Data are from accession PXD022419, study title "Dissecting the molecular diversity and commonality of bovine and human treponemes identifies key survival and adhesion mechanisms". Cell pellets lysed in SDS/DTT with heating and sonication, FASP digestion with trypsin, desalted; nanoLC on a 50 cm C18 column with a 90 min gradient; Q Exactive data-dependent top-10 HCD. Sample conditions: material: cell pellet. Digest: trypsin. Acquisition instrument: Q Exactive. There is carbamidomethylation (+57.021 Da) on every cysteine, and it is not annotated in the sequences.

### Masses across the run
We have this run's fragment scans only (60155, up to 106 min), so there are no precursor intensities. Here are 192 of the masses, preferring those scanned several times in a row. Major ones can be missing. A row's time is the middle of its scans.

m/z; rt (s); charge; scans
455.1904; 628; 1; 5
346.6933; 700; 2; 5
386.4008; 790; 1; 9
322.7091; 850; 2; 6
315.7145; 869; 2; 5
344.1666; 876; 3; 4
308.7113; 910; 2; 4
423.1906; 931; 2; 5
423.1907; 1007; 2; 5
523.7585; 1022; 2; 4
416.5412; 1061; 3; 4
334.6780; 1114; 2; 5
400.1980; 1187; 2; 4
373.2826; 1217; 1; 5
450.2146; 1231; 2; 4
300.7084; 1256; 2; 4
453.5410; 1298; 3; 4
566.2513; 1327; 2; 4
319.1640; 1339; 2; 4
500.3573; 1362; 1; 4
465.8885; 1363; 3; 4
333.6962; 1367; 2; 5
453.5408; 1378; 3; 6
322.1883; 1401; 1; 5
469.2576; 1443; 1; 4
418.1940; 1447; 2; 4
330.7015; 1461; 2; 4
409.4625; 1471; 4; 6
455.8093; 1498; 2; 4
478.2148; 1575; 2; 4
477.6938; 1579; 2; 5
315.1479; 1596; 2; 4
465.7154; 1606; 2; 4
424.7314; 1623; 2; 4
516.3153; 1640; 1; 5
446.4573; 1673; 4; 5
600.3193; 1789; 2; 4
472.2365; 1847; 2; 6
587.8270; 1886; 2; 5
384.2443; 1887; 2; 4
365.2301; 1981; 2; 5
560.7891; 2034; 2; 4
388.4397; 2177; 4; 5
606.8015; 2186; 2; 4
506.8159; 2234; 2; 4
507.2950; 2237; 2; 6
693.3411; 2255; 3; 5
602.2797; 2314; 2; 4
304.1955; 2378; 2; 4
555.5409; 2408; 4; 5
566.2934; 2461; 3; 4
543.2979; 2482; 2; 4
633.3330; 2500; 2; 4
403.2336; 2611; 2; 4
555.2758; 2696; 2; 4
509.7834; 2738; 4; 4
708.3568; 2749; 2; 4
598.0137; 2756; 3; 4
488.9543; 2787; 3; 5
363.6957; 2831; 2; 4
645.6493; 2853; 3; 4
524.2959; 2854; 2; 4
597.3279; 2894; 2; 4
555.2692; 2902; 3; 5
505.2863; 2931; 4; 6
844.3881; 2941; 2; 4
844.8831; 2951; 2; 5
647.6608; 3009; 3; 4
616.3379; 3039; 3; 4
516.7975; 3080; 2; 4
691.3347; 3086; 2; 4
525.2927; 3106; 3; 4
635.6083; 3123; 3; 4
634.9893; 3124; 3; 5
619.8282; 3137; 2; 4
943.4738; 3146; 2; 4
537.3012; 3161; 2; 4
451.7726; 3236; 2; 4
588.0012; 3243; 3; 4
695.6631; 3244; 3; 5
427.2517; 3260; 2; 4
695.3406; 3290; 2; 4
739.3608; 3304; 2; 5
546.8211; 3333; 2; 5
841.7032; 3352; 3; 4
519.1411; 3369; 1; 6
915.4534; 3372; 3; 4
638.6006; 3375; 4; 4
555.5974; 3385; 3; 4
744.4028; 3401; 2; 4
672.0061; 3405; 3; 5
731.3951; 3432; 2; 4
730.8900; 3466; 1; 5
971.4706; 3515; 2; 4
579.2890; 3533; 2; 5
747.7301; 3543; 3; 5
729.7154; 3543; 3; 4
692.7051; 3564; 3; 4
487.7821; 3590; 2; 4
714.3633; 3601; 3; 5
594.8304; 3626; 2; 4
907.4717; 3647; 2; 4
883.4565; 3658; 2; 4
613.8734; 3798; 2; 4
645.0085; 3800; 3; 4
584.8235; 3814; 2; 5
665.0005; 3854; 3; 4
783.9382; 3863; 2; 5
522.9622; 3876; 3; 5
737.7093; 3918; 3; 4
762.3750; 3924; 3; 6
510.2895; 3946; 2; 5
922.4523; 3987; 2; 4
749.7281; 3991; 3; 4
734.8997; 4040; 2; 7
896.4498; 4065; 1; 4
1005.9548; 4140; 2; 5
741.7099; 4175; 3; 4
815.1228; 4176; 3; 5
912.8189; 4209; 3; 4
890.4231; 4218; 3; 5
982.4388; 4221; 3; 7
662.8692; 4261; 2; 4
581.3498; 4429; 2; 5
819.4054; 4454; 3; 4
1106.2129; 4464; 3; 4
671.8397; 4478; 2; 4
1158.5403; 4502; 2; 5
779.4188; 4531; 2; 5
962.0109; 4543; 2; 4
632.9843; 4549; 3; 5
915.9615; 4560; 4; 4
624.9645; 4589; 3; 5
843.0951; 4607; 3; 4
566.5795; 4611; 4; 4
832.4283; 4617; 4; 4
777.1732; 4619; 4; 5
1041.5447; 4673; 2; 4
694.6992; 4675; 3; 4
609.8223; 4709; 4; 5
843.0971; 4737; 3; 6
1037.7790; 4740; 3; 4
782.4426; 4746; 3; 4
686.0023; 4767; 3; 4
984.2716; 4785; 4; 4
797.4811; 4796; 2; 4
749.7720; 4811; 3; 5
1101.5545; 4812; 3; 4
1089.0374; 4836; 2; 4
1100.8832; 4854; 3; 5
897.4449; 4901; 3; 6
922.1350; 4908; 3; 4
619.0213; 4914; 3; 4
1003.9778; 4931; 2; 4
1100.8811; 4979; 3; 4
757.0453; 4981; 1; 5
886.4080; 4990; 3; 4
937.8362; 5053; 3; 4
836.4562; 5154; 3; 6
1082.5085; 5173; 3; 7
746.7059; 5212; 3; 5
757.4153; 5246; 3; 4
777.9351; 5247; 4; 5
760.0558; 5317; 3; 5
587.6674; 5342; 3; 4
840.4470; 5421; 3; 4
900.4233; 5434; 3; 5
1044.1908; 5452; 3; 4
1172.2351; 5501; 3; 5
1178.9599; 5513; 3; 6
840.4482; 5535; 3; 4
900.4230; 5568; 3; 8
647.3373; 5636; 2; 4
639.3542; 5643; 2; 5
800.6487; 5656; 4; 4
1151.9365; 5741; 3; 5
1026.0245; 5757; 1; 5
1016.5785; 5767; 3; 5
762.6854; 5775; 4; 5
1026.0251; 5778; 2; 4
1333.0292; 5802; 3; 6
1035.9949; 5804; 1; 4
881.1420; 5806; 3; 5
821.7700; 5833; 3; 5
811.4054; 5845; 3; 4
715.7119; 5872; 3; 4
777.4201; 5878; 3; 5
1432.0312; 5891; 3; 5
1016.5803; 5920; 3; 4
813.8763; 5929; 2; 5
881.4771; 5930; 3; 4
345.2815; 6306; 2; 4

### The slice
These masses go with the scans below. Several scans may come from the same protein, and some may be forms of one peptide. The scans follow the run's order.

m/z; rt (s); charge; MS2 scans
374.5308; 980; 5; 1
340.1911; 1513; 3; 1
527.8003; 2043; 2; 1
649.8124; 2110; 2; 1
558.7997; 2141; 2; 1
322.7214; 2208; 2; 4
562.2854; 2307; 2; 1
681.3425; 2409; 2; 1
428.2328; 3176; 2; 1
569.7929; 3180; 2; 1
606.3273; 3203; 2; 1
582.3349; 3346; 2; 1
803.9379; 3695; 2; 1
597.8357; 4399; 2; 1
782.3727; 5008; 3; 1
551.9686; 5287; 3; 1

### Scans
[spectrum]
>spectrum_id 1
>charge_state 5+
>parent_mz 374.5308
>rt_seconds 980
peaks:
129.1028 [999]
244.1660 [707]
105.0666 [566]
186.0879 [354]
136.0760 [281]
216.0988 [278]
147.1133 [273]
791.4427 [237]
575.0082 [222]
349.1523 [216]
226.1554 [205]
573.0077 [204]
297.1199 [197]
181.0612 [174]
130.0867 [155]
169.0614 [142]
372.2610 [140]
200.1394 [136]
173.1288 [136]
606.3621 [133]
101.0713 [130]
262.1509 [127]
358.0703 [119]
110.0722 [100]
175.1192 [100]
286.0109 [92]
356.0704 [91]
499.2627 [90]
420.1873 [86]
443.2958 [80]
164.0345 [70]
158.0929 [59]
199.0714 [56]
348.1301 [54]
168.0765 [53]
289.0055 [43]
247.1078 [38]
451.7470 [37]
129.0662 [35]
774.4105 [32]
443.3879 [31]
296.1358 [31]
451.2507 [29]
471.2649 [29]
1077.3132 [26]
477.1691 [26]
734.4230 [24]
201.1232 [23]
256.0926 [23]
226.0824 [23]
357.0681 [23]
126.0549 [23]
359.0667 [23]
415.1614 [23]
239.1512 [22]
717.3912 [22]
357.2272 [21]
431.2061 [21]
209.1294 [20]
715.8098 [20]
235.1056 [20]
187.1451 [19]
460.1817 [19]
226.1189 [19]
Ion assignments: none made
Assignment: unidentified
A peptide near this m/z would explain some peaks: ISQGQYAKPK (3+), giving 147.11 is y1, 201.12 is b2, 244.17 is y2, 372.26 is y3, 443.30 is y4, 606.36 is y5, 734.42 is y6, 791.44 is y7

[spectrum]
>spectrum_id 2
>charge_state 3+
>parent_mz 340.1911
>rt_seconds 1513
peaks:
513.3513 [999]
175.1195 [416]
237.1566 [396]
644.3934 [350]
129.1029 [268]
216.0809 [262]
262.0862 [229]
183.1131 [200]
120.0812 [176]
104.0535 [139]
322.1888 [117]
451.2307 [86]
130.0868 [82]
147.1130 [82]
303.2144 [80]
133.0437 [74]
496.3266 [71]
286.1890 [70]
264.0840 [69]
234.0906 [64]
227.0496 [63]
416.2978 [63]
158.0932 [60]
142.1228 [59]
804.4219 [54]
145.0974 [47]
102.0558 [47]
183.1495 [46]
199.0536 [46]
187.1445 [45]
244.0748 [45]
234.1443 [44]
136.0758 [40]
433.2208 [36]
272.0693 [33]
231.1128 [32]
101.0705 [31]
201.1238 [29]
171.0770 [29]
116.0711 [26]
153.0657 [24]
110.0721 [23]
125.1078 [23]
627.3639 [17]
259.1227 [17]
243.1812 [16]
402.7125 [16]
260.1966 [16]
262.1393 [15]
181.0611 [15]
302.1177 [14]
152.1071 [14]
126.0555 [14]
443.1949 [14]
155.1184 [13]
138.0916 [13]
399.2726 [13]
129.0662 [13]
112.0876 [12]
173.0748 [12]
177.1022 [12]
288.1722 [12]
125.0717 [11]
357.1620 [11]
Ion assignments: 175.12 is y1, 303.21 is y2, 416.30 is y3, 513.35 is y4, 644.39 is y5, 804.42 is y6, 402.71 is y6²⁺, 158.09 is y1-NH3, 286.19 is y2-NH3, 399.27 is y3-NH3, 496.33 is y4-NH3, 627.36 is y5-NH3, 357.16 is b3-H2O, 187.14 is a2, 234.09 is TC-CO internal, 244.07 is TC-H2O internal, 262.09 is TC internal, 104.05 is imm(M), 112.09 is imm(R-NH3), 133.04 is imm(C(cam))
Assignment: LTCMPIKR (near certain)
Source protein: Uncharacterized protein (FUT82_09705, A0AAE6IU15, Treponema phagedenis)

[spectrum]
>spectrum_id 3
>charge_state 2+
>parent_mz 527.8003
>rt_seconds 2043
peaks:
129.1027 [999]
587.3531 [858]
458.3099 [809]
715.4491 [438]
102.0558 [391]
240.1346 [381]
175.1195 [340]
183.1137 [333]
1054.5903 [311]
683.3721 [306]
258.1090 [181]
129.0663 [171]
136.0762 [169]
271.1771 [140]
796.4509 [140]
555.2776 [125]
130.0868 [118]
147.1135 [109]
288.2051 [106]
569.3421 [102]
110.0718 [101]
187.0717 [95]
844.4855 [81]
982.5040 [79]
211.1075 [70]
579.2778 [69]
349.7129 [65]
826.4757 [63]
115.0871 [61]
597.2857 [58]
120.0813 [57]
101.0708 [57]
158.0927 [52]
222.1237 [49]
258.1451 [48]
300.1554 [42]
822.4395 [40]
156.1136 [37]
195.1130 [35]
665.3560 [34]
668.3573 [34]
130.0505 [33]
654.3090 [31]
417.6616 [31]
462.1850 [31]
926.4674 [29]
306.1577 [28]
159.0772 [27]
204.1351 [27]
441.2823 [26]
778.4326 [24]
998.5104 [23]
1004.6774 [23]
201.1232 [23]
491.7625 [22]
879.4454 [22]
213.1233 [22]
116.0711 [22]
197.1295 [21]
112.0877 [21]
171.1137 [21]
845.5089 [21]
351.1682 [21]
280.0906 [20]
Ion assignments: 175.12 is y1, 288.21 is y2, 458.31 is y4, 587.35 is y5, 715.45 is y6, 844.49 is y7, 211.11 is b2, 597.29 is b5, 654.31 is b6, 158.09 is y1-NH3, 271.18 is y2-NH3, 441.28 is y4-NH3, 569.34 is y5-H2O, 349.71 is y6-NH3²⁺, 826.48 is y7-H2O, 579.28 is b5-H2O, 183.11 is a2, 1054.59 is precursor, 159.08 is EG-CO internal, 171.11 is GI internal, 187.07 is EG internal, 240.13 is EK-H2O internal, 258.15 is EK internal, 300.16 is EGI internal, 101.07 is imm(Q), 102.06 is imm(E), 112.09 is imm(R-NH3)
Assignment: [-17.0265]-QVEKEGIIR (near certain)
Source protein: Small ribosomal subunit protein bS21 (rpsU, A0A0B7H1J9, Treponema phagedenis)

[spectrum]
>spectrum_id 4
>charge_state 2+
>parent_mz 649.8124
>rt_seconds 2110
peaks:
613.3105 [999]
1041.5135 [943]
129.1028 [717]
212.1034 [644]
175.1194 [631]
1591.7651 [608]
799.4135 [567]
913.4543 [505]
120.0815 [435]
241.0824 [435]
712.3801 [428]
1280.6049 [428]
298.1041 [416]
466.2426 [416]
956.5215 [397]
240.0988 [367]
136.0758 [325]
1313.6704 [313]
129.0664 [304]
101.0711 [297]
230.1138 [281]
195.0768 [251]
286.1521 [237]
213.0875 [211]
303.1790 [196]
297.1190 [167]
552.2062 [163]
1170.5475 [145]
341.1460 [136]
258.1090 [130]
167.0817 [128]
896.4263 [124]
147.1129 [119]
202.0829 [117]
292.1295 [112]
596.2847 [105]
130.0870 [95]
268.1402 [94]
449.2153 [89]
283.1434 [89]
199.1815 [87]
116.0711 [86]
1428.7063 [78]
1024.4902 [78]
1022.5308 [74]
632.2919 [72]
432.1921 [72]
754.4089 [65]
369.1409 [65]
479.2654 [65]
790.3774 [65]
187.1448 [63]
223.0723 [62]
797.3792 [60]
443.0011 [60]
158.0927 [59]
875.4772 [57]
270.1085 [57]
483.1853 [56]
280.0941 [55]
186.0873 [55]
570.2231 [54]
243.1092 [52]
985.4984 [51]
Ion assignments: 175.12 is y1, 303.18 is y2, 466.24 is y3, 613.31 is y4, 712.38 is y5, 799.41 is y6, 913.45 is y7, 1041.51 is y9, 1170.55 is y10, 258.11 is b2, 158.09 is y1-NH3, 286.15 is y2-NH3, 449.22 is y3-NH3, 596.28 is y4-NH3, 896.43 is y7-NH3, 1024.49 is y9-NH3, 240.10 is b2-H2O, 241.08 is b2-NH3, 297.12 is b3-H2O, 298.10 is b3-NH3, 369.14 is b4-NH3, 483.19 is b5-NH3, 101.07 is a1, 230.11 is a2, 129.07 is GA internal, 186.09 is AN internal, 202.08 is NS internal, 243.11 is GAN internal, 292.13 is YQ internal, 120.08 is imm(F), 136.08 is imm(Y)
Assignment: QEGANSVFYQR (near certain)
Source protein: Uncharacterized protein (FUT82_09705, A0AAE6IU15, Treponema phagedenis)

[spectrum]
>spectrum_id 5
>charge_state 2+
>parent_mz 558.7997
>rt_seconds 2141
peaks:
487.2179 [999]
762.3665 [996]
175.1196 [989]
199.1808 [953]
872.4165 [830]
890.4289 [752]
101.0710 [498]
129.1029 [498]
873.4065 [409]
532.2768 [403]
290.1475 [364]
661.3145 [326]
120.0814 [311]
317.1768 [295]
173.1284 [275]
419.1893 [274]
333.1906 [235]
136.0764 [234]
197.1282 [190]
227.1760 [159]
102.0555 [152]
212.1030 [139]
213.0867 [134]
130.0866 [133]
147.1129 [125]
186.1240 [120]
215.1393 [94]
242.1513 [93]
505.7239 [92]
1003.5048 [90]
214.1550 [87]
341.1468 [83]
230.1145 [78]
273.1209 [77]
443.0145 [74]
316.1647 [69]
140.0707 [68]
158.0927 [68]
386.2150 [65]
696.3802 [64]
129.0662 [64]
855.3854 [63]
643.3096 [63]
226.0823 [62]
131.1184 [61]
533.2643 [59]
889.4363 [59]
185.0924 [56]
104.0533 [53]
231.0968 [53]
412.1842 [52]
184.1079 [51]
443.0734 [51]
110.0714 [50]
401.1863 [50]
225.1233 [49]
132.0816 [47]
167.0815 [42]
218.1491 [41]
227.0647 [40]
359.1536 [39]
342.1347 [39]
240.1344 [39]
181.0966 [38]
Ion assignments: 175.12 is y1, 290.15 is y2, 419.19 is y3, 532.28 is y4, 661.31 is y5, 762.37 is y6, 890.43 is y7, 1003.50 is y8, 227.18 is b2, 158.09 is y1-NH3, 273.12 is y2-NH3, 643.31 is y5-H2O, 872.42 is y7-H2O, 873.41 is y7-NH3, 199.18 is a2, 212.10 is QT-H2O internal, 213.09 is TE-H2O internal, 214.16 is LQ-CO internal, 230.11 is QT internal, 231.10 is TE internal, 242.15 is LQ internal, 101.07 is imm(Q), 102.06 is imm(E)
Assignment: LLQTEIEDR (near certain)
Source protein: ATP-dependent Clp protease ATP-binding subunit (FUT82_04255, A0AAE6M6B5, Treponema phagedenis)

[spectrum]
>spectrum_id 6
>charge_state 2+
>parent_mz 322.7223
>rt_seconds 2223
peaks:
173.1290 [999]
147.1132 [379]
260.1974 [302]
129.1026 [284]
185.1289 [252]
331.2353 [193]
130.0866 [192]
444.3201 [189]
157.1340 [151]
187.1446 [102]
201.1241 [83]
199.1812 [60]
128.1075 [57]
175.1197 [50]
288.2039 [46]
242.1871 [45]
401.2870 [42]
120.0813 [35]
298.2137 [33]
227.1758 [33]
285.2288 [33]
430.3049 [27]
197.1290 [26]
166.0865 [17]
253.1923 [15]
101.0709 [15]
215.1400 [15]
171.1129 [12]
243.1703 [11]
Ion assignments: none made
Assignment: no reliable match

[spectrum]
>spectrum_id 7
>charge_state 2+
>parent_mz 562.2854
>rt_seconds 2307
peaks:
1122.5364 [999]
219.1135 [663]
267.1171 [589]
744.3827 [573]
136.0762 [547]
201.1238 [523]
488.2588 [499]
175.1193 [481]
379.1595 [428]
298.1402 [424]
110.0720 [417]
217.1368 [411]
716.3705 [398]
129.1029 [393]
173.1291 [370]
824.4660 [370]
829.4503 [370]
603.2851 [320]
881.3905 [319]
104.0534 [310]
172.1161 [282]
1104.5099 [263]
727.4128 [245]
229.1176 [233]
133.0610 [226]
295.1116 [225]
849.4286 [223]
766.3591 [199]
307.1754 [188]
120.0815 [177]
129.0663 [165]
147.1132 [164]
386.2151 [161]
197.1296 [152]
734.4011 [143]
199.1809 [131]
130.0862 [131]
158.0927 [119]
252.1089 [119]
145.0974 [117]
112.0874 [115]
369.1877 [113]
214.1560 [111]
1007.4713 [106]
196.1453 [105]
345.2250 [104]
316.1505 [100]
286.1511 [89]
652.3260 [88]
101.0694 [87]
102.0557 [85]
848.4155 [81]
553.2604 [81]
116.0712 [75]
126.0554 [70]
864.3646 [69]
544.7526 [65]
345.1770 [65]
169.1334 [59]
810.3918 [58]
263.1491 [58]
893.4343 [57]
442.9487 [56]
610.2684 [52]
Ion assignments: 175.12 is y1, 488.26 is y4, 603.29 is y5, 716.37 is y6, 829.45 is y7, 295.11 is b2, 158.09 is y1-NH3, 286.15 is y2-NH3, 267.12 is a2, 104.05 is imm(M), 112.09 is imm(R-NH3), 136.08 is imm(Y)
Assignment: YMIIDGQQR (near certain)
Source protein: Uncharacterized protein (TPHV1_20046, A0A0B7GSE5, Treponema phagedenis)

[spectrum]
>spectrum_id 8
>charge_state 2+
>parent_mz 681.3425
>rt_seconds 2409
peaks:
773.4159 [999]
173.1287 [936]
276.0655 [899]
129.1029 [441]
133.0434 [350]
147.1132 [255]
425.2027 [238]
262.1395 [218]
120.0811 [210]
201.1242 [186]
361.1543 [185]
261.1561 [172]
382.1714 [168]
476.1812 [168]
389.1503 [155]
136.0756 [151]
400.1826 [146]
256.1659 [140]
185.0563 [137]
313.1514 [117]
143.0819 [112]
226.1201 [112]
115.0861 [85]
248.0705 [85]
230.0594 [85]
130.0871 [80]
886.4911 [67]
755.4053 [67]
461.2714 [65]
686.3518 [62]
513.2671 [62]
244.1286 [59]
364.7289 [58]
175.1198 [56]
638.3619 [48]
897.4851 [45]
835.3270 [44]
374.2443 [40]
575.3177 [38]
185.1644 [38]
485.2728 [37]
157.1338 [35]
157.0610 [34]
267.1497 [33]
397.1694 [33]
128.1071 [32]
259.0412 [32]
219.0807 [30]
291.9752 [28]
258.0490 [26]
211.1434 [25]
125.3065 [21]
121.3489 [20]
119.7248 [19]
Ion assignments: 147.11 is y1, 261.16 is y2, 374.24 is y3, 461.27 is y4, 575.32 is y5, 773.42 is y7, 886.49 is y8, 201.12 is b2, 361.15 is b3, 476.18 is b4, 129.10 is y1-H2O, 130.09 is y1-NH3, 244.13 is y2-NH3, 755.41 is y7-H2O, 173.13 is a2, 211.14 is IP internal, 248.07 is CD-CO internal, 276.07 is CD internal, 313.15 is PTN internal, 389.15 is ICD internal, 400.18 is PTNS internal, 513.27 is PTNSL internal, 133.04 is imm(C(cam))
Assignment: SICDIPTNSLNK (near certain)
Source protein: Uncharacterized protein (TPHV1_20046, A0A0B7GSE5, Treponema phagedenis)

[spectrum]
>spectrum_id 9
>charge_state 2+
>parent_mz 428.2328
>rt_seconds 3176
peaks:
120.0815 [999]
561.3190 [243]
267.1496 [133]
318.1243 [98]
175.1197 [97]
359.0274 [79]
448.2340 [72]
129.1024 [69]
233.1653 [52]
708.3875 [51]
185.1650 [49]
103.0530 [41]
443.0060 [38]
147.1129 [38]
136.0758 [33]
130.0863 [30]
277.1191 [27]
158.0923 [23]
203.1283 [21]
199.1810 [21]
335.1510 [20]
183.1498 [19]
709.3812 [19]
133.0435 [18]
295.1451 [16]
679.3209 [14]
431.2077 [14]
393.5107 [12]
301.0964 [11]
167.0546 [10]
Ion assignments: none made
Assignment: no reliable match

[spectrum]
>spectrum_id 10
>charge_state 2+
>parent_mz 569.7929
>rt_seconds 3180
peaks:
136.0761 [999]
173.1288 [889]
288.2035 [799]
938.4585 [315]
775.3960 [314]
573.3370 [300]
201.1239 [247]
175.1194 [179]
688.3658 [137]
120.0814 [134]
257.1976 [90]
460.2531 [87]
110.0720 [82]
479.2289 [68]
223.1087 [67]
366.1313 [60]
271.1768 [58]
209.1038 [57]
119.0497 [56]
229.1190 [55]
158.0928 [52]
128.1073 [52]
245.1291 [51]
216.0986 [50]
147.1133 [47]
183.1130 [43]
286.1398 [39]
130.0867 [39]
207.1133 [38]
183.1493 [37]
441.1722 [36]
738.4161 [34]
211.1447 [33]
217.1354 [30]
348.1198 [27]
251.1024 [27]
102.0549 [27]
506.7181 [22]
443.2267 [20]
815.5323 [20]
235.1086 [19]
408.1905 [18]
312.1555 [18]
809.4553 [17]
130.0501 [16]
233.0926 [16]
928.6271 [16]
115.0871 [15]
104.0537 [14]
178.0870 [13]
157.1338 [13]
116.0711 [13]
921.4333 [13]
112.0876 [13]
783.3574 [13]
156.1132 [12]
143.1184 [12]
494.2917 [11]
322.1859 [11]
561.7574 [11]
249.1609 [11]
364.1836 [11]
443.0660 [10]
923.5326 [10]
Ion assignments: 175.12 is y1, 288.20 is y2, 460.25 is y4, 573.34 is y5, 688.37 is y6, 775.40 is y7, 938.46 is y8, 201.12 is b2, 364.18 is b3, 158.09 is y1-NH3, 271.18 is y2-NH3, 443.23 is y4-NH3, 921.43 is y8-NH3, 183.11 is b2-H2O, 173.13 is a2, 223.11 is YS-CO internal, 229.12 is DI internal, 233.09 is YS-H2O internal, 251.10 is YS internal, 286.14 is DIG internal, 348.12 is YSD-H2O internal, 366.13 is YSD internal, 112.09 is imm(R-NH3), 136.08 is imm(Y)
Assignment: SLYSDIGDLR (near certain)
Source protein: Uncharacterized protein (TPHV1_20046, A0A0B7GSE5, Treponema phagedenis)

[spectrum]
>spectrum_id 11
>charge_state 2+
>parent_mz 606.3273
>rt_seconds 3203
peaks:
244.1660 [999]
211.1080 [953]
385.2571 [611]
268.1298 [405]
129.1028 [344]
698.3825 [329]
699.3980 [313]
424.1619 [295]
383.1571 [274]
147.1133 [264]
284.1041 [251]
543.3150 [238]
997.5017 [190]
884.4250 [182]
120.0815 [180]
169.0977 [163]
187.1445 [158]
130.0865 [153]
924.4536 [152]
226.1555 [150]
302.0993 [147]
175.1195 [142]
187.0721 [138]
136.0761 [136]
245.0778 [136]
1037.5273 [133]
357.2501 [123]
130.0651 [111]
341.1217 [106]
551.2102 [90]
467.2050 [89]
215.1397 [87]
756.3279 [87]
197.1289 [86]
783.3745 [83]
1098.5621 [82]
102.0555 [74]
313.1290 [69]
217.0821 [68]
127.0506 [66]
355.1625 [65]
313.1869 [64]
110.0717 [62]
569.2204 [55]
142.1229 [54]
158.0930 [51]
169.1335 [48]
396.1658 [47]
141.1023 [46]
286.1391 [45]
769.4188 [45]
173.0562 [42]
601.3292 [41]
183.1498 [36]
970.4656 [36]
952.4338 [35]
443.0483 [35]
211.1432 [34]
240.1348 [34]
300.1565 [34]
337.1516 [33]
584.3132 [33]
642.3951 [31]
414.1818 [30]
Ion assignments: none made
Assignment: no peptide assigned

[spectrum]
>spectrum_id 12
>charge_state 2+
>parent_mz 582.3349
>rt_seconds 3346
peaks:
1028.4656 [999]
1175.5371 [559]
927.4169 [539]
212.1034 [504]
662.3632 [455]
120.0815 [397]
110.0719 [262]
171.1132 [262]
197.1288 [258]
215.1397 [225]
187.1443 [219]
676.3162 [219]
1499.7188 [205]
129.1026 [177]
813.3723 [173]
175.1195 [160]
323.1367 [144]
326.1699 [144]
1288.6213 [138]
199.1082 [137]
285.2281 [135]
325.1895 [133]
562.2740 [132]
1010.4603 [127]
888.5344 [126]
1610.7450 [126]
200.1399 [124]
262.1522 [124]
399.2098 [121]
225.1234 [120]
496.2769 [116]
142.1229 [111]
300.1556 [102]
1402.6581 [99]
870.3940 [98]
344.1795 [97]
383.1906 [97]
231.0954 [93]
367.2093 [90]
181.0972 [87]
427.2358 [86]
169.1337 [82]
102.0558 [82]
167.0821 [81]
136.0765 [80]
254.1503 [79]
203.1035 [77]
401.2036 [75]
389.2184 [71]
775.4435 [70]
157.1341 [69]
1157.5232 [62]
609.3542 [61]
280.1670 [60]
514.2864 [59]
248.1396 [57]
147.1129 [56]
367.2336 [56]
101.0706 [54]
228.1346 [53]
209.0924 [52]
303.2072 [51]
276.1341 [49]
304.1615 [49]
Ion assignments: 175.12 is y1, 662.36 is y5, 775.44 is y6, 888.53 is y7, 276.13 is b2, 389.22 is b3, 101.07 is a1, 248.14 is a2, 120.08 is imm(F), 136.08 is imm(Y)
Assignment: QFLIPVYQR (near certain)
Source protein: Uncharacterized protein (TPHV1_20046, A0A0B7GSE5, Treponema phagedenis)

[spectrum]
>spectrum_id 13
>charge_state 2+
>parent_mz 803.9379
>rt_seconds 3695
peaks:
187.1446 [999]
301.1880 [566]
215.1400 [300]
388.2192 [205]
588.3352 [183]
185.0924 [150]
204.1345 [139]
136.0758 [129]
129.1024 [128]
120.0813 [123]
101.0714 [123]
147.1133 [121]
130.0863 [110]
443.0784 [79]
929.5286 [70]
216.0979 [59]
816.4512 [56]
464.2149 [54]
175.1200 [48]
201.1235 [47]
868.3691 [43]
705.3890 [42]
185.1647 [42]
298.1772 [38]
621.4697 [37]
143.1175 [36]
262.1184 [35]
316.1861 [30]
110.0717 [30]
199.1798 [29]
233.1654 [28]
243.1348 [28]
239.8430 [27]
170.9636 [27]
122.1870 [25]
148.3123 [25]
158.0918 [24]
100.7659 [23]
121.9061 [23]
Ion assignments: 147.11 is y1, 204.13 is y2, 301.19 is y3, 388.22 is y4, 588.34 is y6, 816.45 is y8, 929.53 is y9, 215.14 is b2, 316.19 is b3, 129.10 is y1-H2O, 130.09 is y1-NH3, 298.18 is b3-H2O, 187.14 is a2, 185.09 is SP internal, 201.12 is SL internal, 216.10 is TN internal, 243.13 is IE internal, 262.12 is NF internal, 464.21 is TTNF internal, 120.08 is imm(F)
Assignment: TITTNFIEVSLSPGK (near certain)
Source protein: Uncharacterized protein (FUT82_09705, A0AAE6IU15, Treponema phagedenis)

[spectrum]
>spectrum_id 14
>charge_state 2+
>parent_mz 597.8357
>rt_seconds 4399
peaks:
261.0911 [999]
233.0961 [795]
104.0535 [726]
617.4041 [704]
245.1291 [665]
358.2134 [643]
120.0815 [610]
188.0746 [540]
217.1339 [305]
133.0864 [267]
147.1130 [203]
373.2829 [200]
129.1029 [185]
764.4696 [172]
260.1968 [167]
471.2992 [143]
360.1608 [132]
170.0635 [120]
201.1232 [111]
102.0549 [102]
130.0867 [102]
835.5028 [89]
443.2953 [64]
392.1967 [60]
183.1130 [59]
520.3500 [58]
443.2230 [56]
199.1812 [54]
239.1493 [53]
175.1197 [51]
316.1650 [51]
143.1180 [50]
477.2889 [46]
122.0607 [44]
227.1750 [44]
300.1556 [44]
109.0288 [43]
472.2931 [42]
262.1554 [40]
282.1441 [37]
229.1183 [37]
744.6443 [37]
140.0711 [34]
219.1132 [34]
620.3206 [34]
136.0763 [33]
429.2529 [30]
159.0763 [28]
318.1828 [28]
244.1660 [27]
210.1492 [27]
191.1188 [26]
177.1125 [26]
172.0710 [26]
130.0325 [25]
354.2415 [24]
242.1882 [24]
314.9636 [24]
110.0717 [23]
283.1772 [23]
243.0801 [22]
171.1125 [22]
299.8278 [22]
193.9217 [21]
Ion assignments: 147.11 is y1, 260.20 is y2, 373.28 is y3, 520.35 is y4, 617.40 is y5, 764.47 is y6, 835.50 is y7, 261.09 is b2, 360.16 is b3, 129.10 is y1-H2O, 130.09 is y1-NH3, 242.19 is y2-H2O, 243.08 is b2-H2O, 233.10 is a2, 143.12 is VA-CO internal, 171.11 is VA internal, 191.12 is AF-CO internal, 199.18 is LL-CO internal, 201.12 is EV-CO internal, 217.13 is FP-CO internal, 219.11 is AF internal, 227.18 is LL internal, 229.12 is EV internal, 245.13 is FP internal, 282.14 is EVA-H2O internal, 300.16 is EVA internal, 316.17 is AFP internal, 318.18 is VAF internal, 358.21 is PFL internal, 392.20 is FPF internal, 471.30 is PFLL internal, 102.05 is imm(E), 104.05 is imm(M), 120.08 is imm(F)
Assignment: MEVAFPFLLK (near certain)
Source protein: Uncharacterized protein (TPHV1_20046, A0A0B7GSE5, Treponema phagedenis)

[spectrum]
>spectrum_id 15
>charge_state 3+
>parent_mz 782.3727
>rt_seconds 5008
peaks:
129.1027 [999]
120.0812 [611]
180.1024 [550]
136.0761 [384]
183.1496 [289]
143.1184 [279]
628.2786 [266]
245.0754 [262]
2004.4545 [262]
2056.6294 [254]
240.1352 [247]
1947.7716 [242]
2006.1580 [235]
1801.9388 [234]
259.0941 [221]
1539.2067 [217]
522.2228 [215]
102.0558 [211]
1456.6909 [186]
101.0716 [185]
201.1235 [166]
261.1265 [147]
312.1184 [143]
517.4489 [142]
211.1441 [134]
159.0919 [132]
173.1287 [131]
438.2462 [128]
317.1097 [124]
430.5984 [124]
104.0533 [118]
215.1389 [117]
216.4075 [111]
Ion assignments: none made
Assignment: no peptide assigned

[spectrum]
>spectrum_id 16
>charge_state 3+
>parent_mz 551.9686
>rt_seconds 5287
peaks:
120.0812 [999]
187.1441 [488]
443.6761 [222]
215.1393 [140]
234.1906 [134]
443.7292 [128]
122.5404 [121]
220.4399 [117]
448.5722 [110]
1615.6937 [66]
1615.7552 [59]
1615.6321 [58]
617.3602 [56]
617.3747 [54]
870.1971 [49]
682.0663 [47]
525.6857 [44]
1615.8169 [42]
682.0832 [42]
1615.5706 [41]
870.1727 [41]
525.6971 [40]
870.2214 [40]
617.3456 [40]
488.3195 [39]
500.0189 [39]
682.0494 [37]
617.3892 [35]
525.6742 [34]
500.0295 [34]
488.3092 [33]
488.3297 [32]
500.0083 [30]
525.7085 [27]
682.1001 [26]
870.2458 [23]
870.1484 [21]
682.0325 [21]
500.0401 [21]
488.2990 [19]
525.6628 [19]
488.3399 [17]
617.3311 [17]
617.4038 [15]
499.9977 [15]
Ion assignments: 488.32 is y4, 617.36 is y5, 215.14 is b2, 187.14 is a2, 120.08 is imm(F)
Assignment: TLAEFLFGSAESLIR (toss-up)
Source protein: ATP-dependent Clp protease ATP-binding subunit (FUT82_04255, A0AAE6M6B5, Treponema phagedenis), if the peptide is right

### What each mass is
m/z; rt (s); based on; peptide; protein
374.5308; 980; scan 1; unlabelled; -
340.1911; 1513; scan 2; LTCMPIKR; Uncharacterized protein (A0AAE6IU15)
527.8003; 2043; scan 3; [-17.0265]-QVEKEGIIR; rpsU
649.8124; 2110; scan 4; QEGANSVFYQR; Uncharacterized protein (A0AAE6IU15)
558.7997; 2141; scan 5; LLQTEIEDR; ATP-dependent Clp protease ATP-binding subunit (A0AAE6M6B5)
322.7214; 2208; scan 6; unlabelled; -
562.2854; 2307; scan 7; YMIIDGQQR; Uncharacterized protein (A0A0B7GSE5)
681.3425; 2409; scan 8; SICDIPTNSLNK; Uncharacterized protein (A0A0B7GSE5)
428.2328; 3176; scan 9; unlabelled; -
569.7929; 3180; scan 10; SLYSDIGDLR; Uncharacterized protein (A0A0B7GSE5)
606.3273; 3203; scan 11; unlabelled; -
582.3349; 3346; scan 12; QFLIPVYQR; Uncharacterized protein (A0A0B7GSE5)
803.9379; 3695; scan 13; TITTNFIEVSLSPGK; Uncharacterized protein (A0AAE6IU15)
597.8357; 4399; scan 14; MEVAFPFLLK; Uncharacterized protein (A0A0B7GSE5)
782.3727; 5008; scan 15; unlabelled; -
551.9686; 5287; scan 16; TLAEFLFGSAESLIR (uncertain); ATP-dependent Clp protease ATP-binding subunit (A0AAE6M6B5), if the peptide is right

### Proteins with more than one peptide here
- Scans 2, 4 and 13: 3 peptides of Uncharacterized protein (FUT82_09705, A0AAE6IU15, Treponema phagedenis). These scans cover residues 56-66, 98-112 and 277-284 of its 411 residues.
- Scans 7, 8, 10, 12 and 14: 5 peptides of Uncharacterized protein (TPHV1_20046, A0A0B7GSE5, Treponema phagedenis). These scans cover residues 17-25, 72-80, 319-338 and 368-379 of its 689 residues.